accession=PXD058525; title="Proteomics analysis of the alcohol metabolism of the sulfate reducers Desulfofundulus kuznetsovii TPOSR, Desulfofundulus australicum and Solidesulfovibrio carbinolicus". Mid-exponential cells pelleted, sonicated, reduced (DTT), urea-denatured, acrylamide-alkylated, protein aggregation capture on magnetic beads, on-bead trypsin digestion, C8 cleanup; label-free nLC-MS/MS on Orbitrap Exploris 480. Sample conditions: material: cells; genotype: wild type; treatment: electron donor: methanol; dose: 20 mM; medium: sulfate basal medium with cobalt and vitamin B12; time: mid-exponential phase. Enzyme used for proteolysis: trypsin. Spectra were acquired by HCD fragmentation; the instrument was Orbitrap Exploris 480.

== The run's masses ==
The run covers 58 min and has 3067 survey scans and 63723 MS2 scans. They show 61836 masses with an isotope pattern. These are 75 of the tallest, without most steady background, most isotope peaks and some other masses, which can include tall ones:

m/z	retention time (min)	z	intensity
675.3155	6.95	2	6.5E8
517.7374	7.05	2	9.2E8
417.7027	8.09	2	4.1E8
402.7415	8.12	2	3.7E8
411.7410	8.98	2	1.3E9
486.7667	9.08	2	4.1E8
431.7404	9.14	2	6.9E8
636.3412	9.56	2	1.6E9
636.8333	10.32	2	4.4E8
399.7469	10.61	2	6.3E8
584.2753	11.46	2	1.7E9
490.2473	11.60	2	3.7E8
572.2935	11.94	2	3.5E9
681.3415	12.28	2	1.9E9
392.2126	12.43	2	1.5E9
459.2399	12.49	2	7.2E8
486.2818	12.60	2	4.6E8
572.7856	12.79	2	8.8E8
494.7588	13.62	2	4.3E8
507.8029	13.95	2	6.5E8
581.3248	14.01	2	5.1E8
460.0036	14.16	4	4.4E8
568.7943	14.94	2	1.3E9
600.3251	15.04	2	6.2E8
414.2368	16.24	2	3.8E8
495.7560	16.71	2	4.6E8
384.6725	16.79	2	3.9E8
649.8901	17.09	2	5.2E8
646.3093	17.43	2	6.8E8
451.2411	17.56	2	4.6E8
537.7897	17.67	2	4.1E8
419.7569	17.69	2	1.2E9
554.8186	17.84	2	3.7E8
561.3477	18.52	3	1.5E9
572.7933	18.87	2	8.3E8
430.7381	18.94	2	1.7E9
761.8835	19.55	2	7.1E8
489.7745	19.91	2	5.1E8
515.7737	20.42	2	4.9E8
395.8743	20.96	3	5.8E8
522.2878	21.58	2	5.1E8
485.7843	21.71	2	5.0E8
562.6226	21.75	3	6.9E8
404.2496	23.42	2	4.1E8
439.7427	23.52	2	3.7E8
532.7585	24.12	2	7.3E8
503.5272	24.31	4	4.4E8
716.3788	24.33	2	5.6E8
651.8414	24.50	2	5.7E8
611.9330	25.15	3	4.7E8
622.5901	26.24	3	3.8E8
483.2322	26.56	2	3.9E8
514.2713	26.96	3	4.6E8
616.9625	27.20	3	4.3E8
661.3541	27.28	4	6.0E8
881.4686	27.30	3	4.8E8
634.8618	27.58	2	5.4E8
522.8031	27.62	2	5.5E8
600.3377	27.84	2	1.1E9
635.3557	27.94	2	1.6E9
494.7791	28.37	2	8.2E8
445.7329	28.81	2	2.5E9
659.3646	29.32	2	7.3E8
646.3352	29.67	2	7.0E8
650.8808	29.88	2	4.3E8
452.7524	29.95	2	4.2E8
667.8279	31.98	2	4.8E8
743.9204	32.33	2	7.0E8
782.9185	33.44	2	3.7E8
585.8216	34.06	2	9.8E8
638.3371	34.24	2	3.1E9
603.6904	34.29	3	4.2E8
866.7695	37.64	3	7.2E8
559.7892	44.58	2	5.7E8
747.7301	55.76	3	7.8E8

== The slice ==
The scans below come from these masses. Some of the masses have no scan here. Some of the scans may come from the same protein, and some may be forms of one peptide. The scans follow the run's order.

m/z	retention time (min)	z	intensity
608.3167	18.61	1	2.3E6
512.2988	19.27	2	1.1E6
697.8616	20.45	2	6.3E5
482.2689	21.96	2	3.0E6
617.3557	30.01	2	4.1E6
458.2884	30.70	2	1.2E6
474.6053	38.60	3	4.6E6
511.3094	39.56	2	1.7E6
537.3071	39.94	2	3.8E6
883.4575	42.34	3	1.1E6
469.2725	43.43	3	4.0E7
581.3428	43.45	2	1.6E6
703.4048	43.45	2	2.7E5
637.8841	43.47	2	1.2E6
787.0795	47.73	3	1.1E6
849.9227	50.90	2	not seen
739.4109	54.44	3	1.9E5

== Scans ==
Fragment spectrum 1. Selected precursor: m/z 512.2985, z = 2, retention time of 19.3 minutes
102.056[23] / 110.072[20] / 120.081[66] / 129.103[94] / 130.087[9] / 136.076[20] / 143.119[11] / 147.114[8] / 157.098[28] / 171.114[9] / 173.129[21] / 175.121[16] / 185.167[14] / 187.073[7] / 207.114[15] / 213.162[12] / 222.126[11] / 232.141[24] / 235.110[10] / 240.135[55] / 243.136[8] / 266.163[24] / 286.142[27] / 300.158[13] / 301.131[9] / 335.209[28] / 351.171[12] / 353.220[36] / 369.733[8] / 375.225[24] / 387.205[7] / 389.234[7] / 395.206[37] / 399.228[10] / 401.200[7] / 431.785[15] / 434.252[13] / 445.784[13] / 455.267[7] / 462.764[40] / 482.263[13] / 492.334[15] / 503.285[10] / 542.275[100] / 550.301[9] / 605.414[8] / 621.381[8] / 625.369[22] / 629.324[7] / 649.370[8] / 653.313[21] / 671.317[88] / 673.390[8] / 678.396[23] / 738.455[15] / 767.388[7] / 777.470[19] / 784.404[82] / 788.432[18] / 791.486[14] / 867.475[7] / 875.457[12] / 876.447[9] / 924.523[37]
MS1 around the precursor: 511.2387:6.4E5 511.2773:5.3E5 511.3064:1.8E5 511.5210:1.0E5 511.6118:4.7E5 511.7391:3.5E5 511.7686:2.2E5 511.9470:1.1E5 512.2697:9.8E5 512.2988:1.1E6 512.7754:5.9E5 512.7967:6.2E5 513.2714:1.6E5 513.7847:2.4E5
Leading candidate: VGELLHKID [firm, 99%]
Matched peaks:
  102.056 immonium E
  110.072 immonium H
  129.103 a2+
  157.098 b2+
  286.142 b3+
  300.158 int GEL
  369.733 y6++
  375.225 y3+
  389.234 b7++
  399.228 b4+
  434.252 y7++
  445.784 b8++
  462.764 y8++
  492.334 int LLHK
  503.285 precursor-H2O++
  625.369 y5+
  649.370 b6+
  738.455 y6+
  777.470 b7+
  924.523 y8+

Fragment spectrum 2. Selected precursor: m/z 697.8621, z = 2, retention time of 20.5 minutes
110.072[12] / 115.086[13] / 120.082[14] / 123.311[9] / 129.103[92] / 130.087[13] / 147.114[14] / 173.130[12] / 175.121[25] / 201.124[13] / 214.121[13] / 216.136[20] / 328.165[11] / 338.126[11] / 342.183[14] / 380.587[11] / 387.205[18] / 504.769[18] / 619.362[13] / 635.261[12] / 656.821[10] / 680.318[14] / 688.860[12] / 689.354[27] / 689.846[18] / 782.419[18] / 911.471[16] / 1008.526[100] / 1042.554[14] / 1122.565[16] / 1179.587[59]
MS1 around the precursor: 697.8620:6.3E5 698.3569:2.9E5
Leading candidate: SKGNPEYMTVIR [firm, 99%]
Matched peaks:
  173.130 int TV-CO
  175.121 y1+
  201.124 int TV
  216.136 b2+
  387.205 b4+
  504.769 y8++
  619.362 y5+
  688.860 precursor-H2O++
  689.354 precursor-NH3++
  782.419 y6+
  911.471 y7+
  1008.526 y8+
  1122.565 y9+
  1179.587 y10+

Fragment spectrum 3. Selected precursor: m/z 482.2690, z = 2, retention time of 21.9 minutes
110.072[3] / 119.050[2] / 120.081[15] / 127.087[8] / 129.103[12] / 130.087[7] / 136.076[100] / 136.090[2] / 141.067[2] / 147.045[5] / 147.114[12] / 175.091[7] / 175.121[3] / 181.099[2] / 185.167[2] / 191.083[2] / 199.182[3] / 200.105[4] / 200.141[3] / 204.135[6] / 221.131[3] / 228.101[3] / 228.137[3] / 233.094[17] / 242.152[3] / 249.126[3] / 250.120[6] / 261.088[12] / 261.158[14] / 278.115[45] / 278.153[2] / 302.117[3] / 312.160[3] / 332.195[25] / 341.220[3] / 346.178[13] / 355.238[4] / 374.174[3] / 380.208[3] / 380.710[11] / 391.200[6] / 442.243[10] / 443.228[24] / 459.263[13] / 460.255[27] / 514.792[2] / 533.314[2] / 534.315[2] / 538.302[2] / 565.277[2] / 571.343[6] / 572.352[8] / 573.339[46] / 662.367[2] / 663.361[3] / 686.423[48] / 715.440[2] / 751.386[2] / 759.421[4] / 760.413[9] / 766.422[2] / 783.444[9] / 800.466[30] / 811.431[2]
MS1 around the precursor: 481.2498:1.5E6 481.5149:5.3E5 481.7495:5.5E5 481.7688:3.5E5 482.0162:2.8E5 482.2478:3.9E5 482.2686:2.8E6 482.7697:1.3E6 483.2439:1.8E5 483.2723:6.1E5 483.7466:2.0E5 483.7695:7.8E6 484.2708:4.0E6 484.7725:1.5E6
Leading candidate: YNLLQAGGK [firm, 99%]
Matched peaks:
  129.103 y1-H2O+
  130.087 y1-NH3+
  136.076 immonium Y
  147.114 y1+
  200.105 int QA
  200.141 int NL-CO
  204.135 y2+
  228.137 int NL
  242.152 int LQ
  250.120 a2+
  261.088 b2-NH3+
  261.158 y3+
  278.115 b2+
  332.195 y4+
  341.220 int NLL
  355.238 int LLQ
  374.174 b3-NH3+
  391.200 b3+
  443.228 y5-NH3+
  460.255 y5+
  573.339 y6+
  686.423 y7+
  783.444 y8-NH3+
  800.466 y8+

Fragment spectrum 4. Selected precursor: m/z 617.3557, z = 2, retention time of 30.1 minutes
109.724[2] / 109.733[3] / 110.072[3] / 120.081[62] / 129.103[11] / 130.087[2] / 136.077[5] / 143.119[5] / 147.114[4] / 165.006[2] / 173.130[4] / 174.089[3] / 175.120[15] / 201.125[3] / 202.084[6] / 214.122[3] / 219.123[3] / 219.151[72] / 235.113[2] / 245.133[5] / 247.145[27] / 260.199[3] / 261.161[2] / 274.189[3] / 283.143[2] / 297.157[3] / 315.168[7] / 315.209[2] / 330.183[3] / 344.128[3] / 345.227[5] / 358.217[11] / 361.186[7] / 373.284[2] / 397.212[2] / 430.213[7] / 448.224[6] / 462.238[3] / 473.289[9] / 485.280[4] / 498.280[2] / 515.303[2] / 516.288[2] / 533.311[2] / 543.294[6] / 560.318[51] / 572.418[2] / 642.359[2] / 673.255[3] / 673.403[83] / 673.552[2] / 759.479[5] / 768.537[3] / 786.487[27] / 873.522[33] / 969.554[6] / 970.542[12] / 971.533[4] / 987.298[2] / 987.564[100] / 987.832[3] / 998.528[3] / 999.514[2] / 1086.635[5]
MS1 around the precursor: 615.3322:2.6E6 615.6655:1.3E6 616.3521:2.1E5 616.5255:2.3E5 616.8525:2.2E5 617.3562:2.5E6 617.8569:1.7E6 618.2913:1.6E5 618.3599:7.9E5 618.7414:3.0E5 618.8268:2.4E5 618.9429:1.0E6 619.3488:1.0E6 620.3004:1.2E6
Leading candidate: FVNSLLSQAVR [firm, 99%]
Matched peaks:
  120.081 immonium F
  173.130 int SL-CO
  174.089 int NS-CO
  175.120 y1+
  201.125 int SL
  202.084 int NS
  214.122 int VN
  219.151 a2+
  247.145 b2+
  274.189 y2+
  297.157 int NSL-H2O
  315.168 int NSL
  345.227 y3+
  361.186 b3+
  430.213 b4-H2O+
  448.224 b4+
  473.289 y4+
  485.280 y9-H2O++
  543.294 b5-H2O+
  560.318 y5+
  673.403 y6+
  786.487 y7+
  873.522 y8+
  969.554 y9-H2O+
  970.542 y9-NH3+
  987.564 y9+
  1086.635 y10+

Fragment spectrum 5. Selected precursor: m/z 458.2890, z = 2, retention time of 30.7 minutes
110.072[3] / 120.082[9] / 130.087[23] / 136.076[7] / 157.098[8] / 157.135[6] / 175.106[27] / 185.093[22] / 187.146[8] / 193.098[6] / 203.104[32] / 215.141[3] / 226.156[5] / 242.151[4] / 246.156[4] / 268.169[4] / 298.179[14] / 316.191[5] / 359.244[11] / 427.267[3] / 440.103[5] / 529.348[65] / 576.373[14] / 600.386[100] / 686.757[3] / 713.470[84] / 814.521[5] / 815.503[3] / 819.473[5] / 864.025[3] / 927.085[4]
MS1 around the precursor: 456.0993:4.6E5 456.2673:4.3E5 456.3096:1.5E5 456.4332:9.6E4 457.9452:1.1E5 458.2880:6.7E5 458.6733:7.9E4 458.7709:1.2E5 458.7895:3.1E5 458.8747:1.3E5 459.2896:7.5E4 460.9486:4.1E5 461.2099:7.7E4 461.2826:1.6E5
Leading candidate: TTLAGLLAR [firm, 99%]
Matched peaks:
  175.106 a2+
  185.093 b2-H2O+
  187.146 int TL-CO
  203.104 b2+
  215.141 int TL
  242.151 int LAG
  246.156 y2+
  298.179 b3-H2O+
  316.191 b3+
  359.244 y3+
  529.348 y5+
  600.386 y6+
  713.470 y7+
  814.521 y8+

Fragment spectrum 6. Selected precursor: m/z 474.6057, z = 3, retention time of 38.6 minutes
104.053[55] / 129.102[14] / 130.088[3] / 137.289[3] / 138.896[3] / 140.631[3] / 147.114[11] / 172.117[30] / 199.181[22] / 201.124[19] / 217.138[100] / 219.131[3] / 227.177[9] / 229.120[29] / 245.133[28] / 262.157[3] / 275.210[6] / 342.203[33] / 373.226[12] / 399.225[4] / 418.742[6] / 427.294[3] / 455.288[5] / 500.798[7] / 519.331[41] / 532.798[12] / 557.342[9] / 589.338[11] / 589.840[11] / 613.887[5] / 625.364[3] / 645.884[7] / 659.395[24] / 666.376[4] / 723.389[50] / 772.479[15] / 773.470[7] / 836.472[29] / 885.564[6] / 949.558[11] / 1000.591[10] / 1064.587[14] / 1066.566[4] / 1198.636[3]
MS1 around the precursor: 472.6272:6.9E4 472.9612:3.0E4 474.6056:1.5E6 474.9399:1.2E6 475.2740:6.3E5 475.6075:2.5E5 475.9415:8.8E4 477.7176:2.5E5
Leading candidate: MLLDLLGM[Oxidation]PFKK [firm, 99%]
Matched peaks:
  104.053 immonium M
  129.102 y1-H2O+
  130.088 y1-NH3+
  147.114 y1+
  199.181 int LL-CO
  201.124 int LD-CO
  217.138 a2+
  227.177 int LL
  229.120 int LD
  245.133 b2+
  275.210 y2+
  342.203 int LLD
  373.226 int PFK
  399.225 int DLLG
  418.742 y7++
  455.288 int LLDL
  500.798 y9-CH4SO++
  519.331 y4+
  532.798 y9++
  557.342 y10-CH4SO++
  589.338 y10++
  589.840 y10++ iso1
  613.887 y11-CH4SO++
  645.884 y11++
  659.395 y6-CH4SO+
  666.376 y5+
  723.389 y6+
  772.479 y7-CH4SO+
  836.472 y7+
  885.564 y8-CH4SO+
  949.558 y8+
  1000.591 y9-CH4SO+
  1064.587 y9+

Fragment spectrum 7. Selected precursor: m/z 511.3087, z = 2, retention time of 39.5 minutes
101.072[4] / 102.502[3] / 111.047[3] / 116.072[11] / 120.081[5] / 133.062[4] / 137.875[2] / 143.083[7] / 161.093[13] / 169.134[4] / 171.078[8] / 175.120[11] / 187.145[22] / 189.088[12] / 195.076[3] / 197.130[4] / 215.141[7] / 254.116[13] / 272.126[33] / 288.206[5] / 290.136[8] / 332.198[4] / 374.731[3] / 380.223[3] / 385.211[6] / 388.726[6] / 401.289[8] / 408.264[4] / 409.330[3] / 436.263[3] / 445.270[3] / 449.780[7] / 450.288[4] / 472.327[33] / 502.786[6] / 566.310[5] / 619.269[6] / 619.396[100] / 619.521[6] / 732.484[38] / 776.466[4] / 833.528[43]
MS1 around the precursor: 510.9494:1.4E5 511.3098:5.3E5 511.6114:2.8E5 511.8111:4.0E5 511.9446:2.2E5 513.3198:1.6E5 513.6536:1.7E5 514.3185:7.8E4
Leading candidate: STTLFALLR [firm, 99%]
Matched peaks:
  120.081 immonium F
  161.093 a2+
  171.078 b2-H2O+
  175.120 y1+
  187.145 int TL-CO
  189.088 b2+
  197.130 int TL-H2O
  215.141 int TL
  272.126 b3-H2O+
  288.206 y2+
  290.136 b3+
  332.198 int LFA
  385.211 b4-H2O+
  401.289 y3+
  408.264 y7-H2O++
  472.327 y4+
  619.396 y5+
  732.484 y6+
  833.528 y7+

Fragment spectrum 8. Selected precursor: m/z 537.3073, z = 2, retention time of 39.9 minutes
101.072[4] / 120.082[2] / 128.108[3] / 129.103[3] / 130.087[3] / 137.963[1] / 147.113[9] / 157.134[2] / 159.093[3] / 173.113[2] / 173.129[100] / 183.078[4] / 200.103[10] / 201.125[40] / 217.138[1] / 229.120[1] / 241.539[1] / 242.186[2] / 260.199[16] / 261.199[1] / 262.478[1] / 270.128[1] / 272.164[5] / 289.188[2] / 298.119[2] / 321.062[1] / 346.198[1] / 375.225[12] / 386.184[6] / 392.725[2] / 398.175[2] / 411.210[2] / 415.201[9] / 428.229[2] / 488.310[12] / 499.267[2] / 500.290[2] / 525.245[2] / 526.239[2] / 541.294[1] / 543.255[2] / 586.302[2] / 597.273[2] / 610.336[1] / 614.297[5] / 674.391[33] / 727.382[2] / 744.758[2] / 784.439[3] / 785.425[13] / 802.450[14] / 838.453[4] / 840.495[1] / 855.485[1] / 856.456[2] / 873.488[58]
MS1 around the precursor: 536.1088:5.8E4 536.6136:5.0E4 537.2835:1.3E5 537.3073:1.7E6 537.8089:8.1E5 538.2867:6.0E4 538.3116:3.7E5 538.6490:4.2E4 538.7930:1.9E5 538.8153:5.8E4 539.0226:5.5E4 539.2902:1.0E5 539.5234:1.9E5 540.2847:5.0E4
Leading candidate: SLAQWLDLK [firm, 99%]
Matched peaks:
  101.072 immonium Q
  129.103 y1-H2O+
  130.087 y1-NH3+
  147.113 y1+
  159.093 immonium W
  173.129 a2+
  200.103 int AQ
  201.125 b2+
  229.120 int LD
  242.186 y2-H2O+
  260.199 y2+
  272.164 b3+
  375.225 y3+
  386.184 int AQW
  392.725 y6-H2O++
  415.201 int WLD
  428.229 int QWL
  488.310 y4+
  499.267 int LAQW
  586.302 b5+
  674.391 y5+
  784.439 y6-H2O+
  785.425 y6-NH3+
  802.450 y6+
  855.485 y7-H2O+
  856.456 y7-NH3+
  873.488 y7+

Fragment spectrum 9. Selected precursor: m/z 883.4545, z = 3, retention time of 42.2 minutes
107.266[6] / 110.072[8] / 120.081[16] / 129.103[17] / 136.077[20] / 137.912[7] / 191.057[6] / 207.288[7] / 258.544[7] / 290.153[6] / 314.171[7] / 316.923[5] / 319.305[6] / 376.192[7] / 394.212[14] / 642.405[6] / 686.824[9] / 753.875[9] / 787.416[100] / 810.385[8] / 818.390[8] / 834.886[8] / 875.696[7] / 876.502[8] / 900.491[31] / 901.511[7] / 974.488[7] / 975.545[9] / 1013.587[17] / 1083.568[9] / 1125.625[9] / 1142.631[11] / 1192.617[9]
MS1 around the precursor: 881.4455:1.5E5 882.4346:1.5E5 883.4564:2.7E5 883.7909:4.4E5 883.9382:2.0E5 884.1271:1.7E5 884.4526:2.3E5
Leading candidate: YTPERYPVNSDLAELLPAEMALR [good, 90%]
Matched peaks:
  136.077 immonium Y
  314.171 int LAE
  394.212 y7++
  753.875 b13++
  787.416 y7+
  810.385 b6+
  818.390 b14++
  1013.587 y9+
  1142.631 y10+
  1192.617 y21++

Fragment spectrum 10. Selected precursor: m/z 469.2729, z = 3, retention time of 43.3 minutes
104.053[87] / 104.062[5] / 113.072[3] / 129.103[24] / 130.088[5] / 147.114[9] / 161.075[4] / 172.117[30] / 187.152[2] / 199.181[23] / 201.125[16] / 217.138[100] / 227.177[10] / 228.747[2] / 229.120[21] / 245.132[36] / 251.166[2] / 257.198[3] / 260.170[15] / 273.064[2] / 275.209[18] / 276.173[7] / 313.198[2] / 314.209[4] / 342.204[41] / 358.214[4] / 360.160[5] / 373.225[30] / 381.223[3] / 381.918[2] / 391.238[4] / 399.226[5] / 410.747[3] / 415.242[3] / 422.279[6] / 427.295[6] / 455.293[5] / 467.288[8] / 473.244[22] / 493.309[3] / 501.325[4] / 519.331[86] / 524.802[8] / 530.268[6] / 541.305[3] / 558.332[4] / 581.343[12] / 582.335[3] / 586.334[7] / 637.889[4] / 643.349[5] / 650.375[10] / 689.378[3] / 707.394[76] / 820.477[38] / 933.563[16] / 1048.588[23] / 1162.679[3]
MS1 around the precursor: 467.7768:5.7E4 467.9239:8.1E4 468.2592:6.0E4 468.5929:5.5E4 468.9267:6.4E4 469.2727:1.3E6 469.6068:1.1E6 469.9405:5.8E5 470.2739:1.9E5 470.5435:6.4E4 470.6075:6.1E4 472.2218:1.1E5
Against scan 6, the neutral mass is about 16.00 Da lighter. Shared peaks include that scan's b2+, y1+, y2+ and y4+. Moved by the same mass, divided by the ion's charge: scan 6's y5+ to 650.375, y6+ to 707.394, y7+ to 820.477, y7++ to 410.747, y8+ to 933.563.
Leading candidate: MLLDLLGMPFKK [firm, 99%]
Matched peaks:
  104.053 immonium M
  129.103 y1-H2O+
  130.088 y1-NH3+
  147.114 y1+
  199.181 int LL-CO
  201.125 int LD-CO
  217.138 a2+
  227.177 int LL
  229.120 int LD
  245.132 b2+
  257.198 y2-H2O+
  260.170 y4++
  275.209 y2+
  276.173 int FK
  342.204 int LLD
  358.214 b3+
  373.225 int PFK
  399.226 int DLLG
  410.747 y7++
  415.242 int LLGM
  422.279 y3+
  467.288 y8++
  473.244 b4+
  501.325 y4-H2O+
  519.331 y4+
  524.802 y9++
  558.332 a5+
  581.343 y10++
  586.334 b5+
  637.889 y11++
  650.375 y5+
  707.394 y6+
  820.477 y7+
  933.563 y8+
  1048.588 y9+

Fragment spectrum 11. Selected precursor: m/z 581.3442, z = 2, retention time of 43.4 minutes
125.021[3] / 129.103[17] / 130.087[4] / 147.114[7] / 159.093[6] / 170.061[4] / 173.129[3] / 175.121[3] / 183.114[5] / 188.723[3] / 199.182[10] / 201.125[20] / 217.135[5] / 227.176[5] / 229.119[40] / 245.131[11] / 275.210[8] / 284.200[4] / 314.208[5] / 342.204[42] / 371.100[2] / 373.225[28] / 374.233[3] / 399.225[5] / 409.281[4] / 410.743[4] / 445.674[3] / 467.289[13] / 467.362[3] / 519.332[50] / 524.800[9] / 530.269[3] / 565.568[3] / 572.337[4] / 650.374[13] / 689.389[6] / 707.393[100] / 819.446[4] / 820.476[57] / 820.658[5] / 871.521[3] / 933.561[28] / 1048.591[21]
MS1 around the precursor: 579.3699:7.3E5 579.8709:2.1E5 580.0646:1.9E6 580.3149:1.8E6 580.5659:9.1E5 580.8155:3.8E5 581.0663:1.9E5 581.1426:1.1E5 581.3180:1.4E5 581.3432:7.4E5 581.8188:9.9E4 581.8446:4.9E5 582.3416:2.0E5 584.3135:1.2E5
Compared with scan 10, the neutral mass is about 244.12 Da lighter. The two peak together, so the shorter may have broken off the longer in the ion source. Shared peaks include scan 10's y5+, y6+, y7+, y7++, y8+, y8++, y9+ and y9++. Shifted by that mass: scan 10's b4+ to 229.119 (b2+ here), b5+ to 342.204 (b3+ here).
Leading candidate: LDLLGMPFKK [firm, 99%]
Matched peaks:
  129.103 y1-H2O+
  130.087 y1-NH3+
  147.114 y1+
  199.182 int LL-CO
  201.125 a2+
  217.135 int PF-CO
  227.176 int LL
  229.119 b2+
  245.131 int PF
  275.210 y2+
  284.200 int LLG
  314.208 a3+
  342.204 b3+
  373.225 int PFK
  399.225 int DLLG
  410.743 y7++
  467.289 y8++
  519.332 y4+
  524.800 y9++
  572.337 precursor-H2O++
  650.374 y5+
  707.393 y6+
  820.476 y7+
  933.561 y8+
  1048.591 y9+

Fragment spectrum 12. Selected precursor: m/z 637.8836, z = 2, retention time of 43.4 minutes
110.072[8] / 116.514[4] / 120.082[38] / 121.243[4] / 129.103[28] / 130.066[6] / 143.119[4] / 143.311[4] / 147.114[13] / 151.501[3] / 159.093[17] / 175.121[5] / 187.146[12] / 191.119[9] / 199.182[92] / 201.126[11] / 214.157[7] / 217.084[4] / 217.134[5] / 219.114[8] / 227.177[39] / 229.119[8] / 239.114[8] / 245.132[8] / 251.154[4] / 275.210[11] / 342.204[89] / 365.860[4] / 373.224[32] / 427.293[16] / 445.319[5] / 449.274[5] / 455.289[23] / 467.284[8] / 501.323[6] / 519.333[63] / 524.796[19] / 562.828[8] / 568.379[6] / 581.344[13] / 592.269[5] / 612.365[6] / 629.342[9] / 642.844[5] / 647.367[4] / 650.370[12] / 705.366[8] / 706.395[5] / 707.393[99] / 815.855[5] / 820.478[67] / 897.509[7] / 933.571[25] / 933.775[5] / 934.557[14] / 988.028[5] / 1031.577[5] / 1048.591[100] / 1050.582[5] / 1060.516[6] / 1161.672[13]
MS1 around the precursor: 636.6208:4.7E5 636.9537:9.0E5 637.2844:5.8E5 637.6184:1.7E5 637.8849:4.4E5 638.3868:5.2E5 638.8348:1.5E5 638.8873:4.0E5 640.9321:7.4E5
Relative to scan 11, this peptide measures about 113.08 Da heavier. The two peak together, so the shorter may have broken off the longer in the ion source. Shared peaks include that scan's y4+, y5+, y6+, y7+, y8+, y8++, y9+ and y9++. Moved by the same mass: that scan's b2+ to 342.204 (b3+ here), b3+ to 455.289 (b4+ here).
Leading candidate: LLDLLGMPFKK [firm, 99%]
Matched peaks:
  120.082 immonium F
  129.103 y1-H2O+
  147.114 y1+
  199.182 a2+
  201.126 int LD-CO
  217.134 int PF-CO
  227.177 b2+
  229.119 int LD
  245.132 int PF
  275.210 y2+
  342.204 b3+
  373.224 int PFK
  427.293 a4+
  455.289 b4+
  467.284 y8++
  501.323 y4-H2O+
  519.333 y4+
  524.796 y9++
  568.379 b5+
  581.344 y10++
  650.370 y5+
  707.393 y6+
  820.478 y7+
  933.571 y8+
  1031.577 y9-NH3+
  1048.591 y9+
  1161.672 y10+

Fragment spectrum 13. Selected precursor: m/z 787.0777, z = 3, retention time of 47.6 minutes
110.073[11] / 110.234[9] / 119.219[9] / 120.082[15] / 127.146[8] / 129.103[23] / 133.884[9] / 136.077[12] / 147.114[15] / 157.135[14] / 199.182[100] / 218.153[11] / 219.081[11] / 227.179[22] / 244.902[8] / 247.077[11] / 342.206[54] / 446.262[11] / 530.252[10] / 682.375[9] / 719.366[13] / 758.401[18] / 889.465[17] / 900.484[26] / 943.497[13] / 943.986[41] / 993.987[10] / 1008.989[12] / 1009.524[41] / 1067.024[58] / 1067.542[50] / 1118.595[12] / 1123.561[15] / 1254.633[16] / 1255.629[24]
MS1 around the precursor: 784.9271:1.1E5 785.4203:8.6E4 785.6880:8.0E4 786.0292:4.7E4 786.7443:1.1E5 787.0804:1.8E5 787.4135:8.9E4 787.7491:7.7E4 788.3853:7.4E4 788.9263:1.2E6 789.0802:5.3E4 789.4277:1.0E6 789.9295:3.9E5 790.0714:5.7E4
Leading candidate: LLDMSGGGLFLHDLGLSADDLAK at M+1 [good, 90%]
Matched peaks:
  110.073 immonium H
  120.082 immonium F
  129.103 y1-H2O+
  147.114 y1+
  199.182 a2+
  218.153 y2+
  219.081 int MS
  227.179 b2+
  247.077 int DM
  342.206 b3+
  446.262 y4+
  719.366 y7+
  889.465 y9+
  943.497 y19++
  1008.989 y20++
  1254.633 y12+
  1255.629 y12+ iso1

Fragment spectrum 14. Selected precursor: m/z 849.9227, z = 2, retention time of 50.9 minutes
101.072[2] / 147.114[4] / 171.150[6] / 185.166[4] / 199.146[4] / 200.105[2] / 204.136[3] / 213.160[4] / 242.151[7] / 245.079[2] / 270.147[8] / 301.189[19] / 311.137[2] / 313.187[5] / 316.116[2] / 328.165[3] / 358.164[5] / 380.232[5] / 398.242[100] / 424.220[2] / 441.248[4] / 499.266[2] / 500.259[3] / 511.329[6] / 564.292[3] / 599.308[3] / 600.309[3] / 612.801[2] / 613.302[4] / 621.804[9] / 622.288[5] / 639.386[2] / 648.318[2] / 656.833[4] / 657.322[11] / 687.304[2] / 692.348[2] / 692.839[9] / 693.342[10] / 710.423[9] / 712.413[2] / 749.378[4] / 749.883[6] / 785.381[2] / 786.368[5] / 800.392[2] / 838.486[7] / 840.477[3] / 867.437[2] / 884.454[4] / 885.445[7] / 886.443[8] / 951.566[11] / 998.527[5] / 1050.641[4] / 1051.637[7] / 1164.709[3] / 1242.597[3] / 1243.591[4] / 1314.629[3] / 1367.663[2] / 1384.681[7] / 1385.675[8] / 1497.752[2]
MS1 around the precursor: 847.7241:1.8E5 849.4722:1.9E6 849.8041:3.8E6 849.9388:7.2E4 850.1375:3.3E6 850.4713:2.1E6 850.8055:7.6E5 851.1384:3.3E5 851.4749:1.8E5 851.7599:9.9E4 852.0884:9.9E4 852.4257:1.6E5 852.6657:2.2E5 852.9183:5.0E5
Leading candidate: unassigned
A peptide near this m/z would explain some peaks: VVNGQTGEVLEDAALVLQAQLPPGK [z=3] - y1+ 147.114, b2+ 199.146, y2+ 204.136, y3+ 301.189, b3+ 313.187, y4+ 398.242, y6+ 639.386, y7+ 710.423, b8+ 785.381, y9+ 951.566

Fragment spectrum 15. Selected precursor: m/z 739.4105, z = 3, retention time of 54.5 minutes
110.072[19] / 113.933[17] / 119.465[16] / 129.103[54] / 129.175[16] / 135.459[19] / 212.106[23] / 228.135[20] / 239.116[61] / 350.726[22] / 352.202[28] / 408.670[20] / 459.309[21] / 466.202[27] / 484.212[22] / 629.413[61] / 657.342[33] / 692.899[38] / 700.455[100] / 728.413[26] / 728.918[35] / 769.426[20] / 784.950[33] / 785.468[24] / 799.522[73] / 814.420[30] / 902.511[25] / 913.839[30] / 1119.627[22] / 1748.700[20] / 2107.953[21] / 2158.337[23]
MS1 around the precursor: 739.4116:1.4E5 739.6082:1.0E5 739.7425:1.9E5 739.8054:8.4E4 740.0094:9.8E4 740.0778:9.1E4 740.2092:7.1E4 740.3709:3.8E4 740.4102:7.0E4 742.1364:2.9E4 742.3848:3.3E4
Leading candidate: QGLDSFLALEEDVVAGLGVKR [good, 90%]
Matched peaks:
  228.135 int VAG
  350.726 y7++
  459.309 y4+
  484.212 b5-NH3+
  629.413 y6+
  692.899 y13++
  700.455 y7+
  728.413 y14++
  728.918 y14++ iso1
  784.950 y15++
  799.522 y8+
  814.420 b8-H2O+

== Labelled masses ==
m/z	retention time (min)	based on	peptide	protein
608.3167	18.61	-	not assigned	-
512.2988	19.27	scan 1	VGELLHKID	Cell division protein ZapA (A0A4P6HQP1)
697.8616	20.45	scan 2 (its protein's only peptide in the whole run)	SKGNPEYMTVIR	XRE family transcriptional regulator (A0A4P6HJ39) (rests on one peptide)
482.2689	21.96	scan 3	YNLLQAGGK	Cell division protein ZapA (A0A4P6HQP1)
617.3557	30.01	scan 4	FVNSLLSQAVR	General secretion pathway protein GspE (A0A4P6HP28)
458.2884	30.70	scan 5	TTLAGLLAR	aroK
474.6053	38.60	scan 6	MLLDLLGM[Oxidation]PFKK	rplE
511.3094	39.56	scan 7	STTLFALLR	General secretion pathway protein GspE (A0A4P6HP28)
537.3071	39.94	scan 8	SLAQWLDLK	Glutamate synthase (A0A4P6HK08)
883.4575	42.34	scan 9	YTPERYPVNSDLAELLPAEMALR	General secretion pathway protein GspE (A0A4P6HP28)
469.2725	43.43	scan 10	MLLDLLGMPFKK	rplE
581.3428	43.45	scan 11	LDLLGMPFKK	rplE
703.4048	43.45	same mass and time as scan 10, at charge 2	MLLDLLGMPFKK	rplE
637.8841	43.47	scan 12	LLDLLGMPFKK	rplE
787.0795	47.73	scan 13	LLDMSGGGLFLHDLGLSADDLAK at M+1	General secretion pathway protein GspE (A0A4P6HP28)
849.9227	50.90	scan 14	not assigned	-
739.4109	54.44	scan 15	QGLDSFLALEEDVVAGLGVKR	aroK

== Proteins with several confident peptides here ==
- Scans 1 and 3: 2 peptides of Cell division protein ZapA (C3Y92_17985, A0A4P6HQP1, Solidesulfovibrio carbinolicus). These scans cover residues 35-43 and 76-84 of its 84 residues.
- Scans 4, 7, 9 and 13: 4 peptides of General secretion pathway protein GspE (C3Y92_17045, A0A4P6HP28, Solidesulfovibrio carbinolicus). These scans cover residues 66-88, 191-201, 291-313 and 336-344 of its 569 residues.
- Scans 5 and 15: 2 peptides of Shikimate kinase (aroK, A0A4P6HTF5, Solidesulfovibrio carbinolicus). These scans cover residues 26-34 and 62-82 of its 176 residues.
- Scans 6, 10, 11 and 12: 3 peptides of Large ribosomal subunit protein uL5 (rplE, A0A4P6HML8, Solidesulfovibrio carbinolicus). These scans cover residues 168-179 of its 179 residues.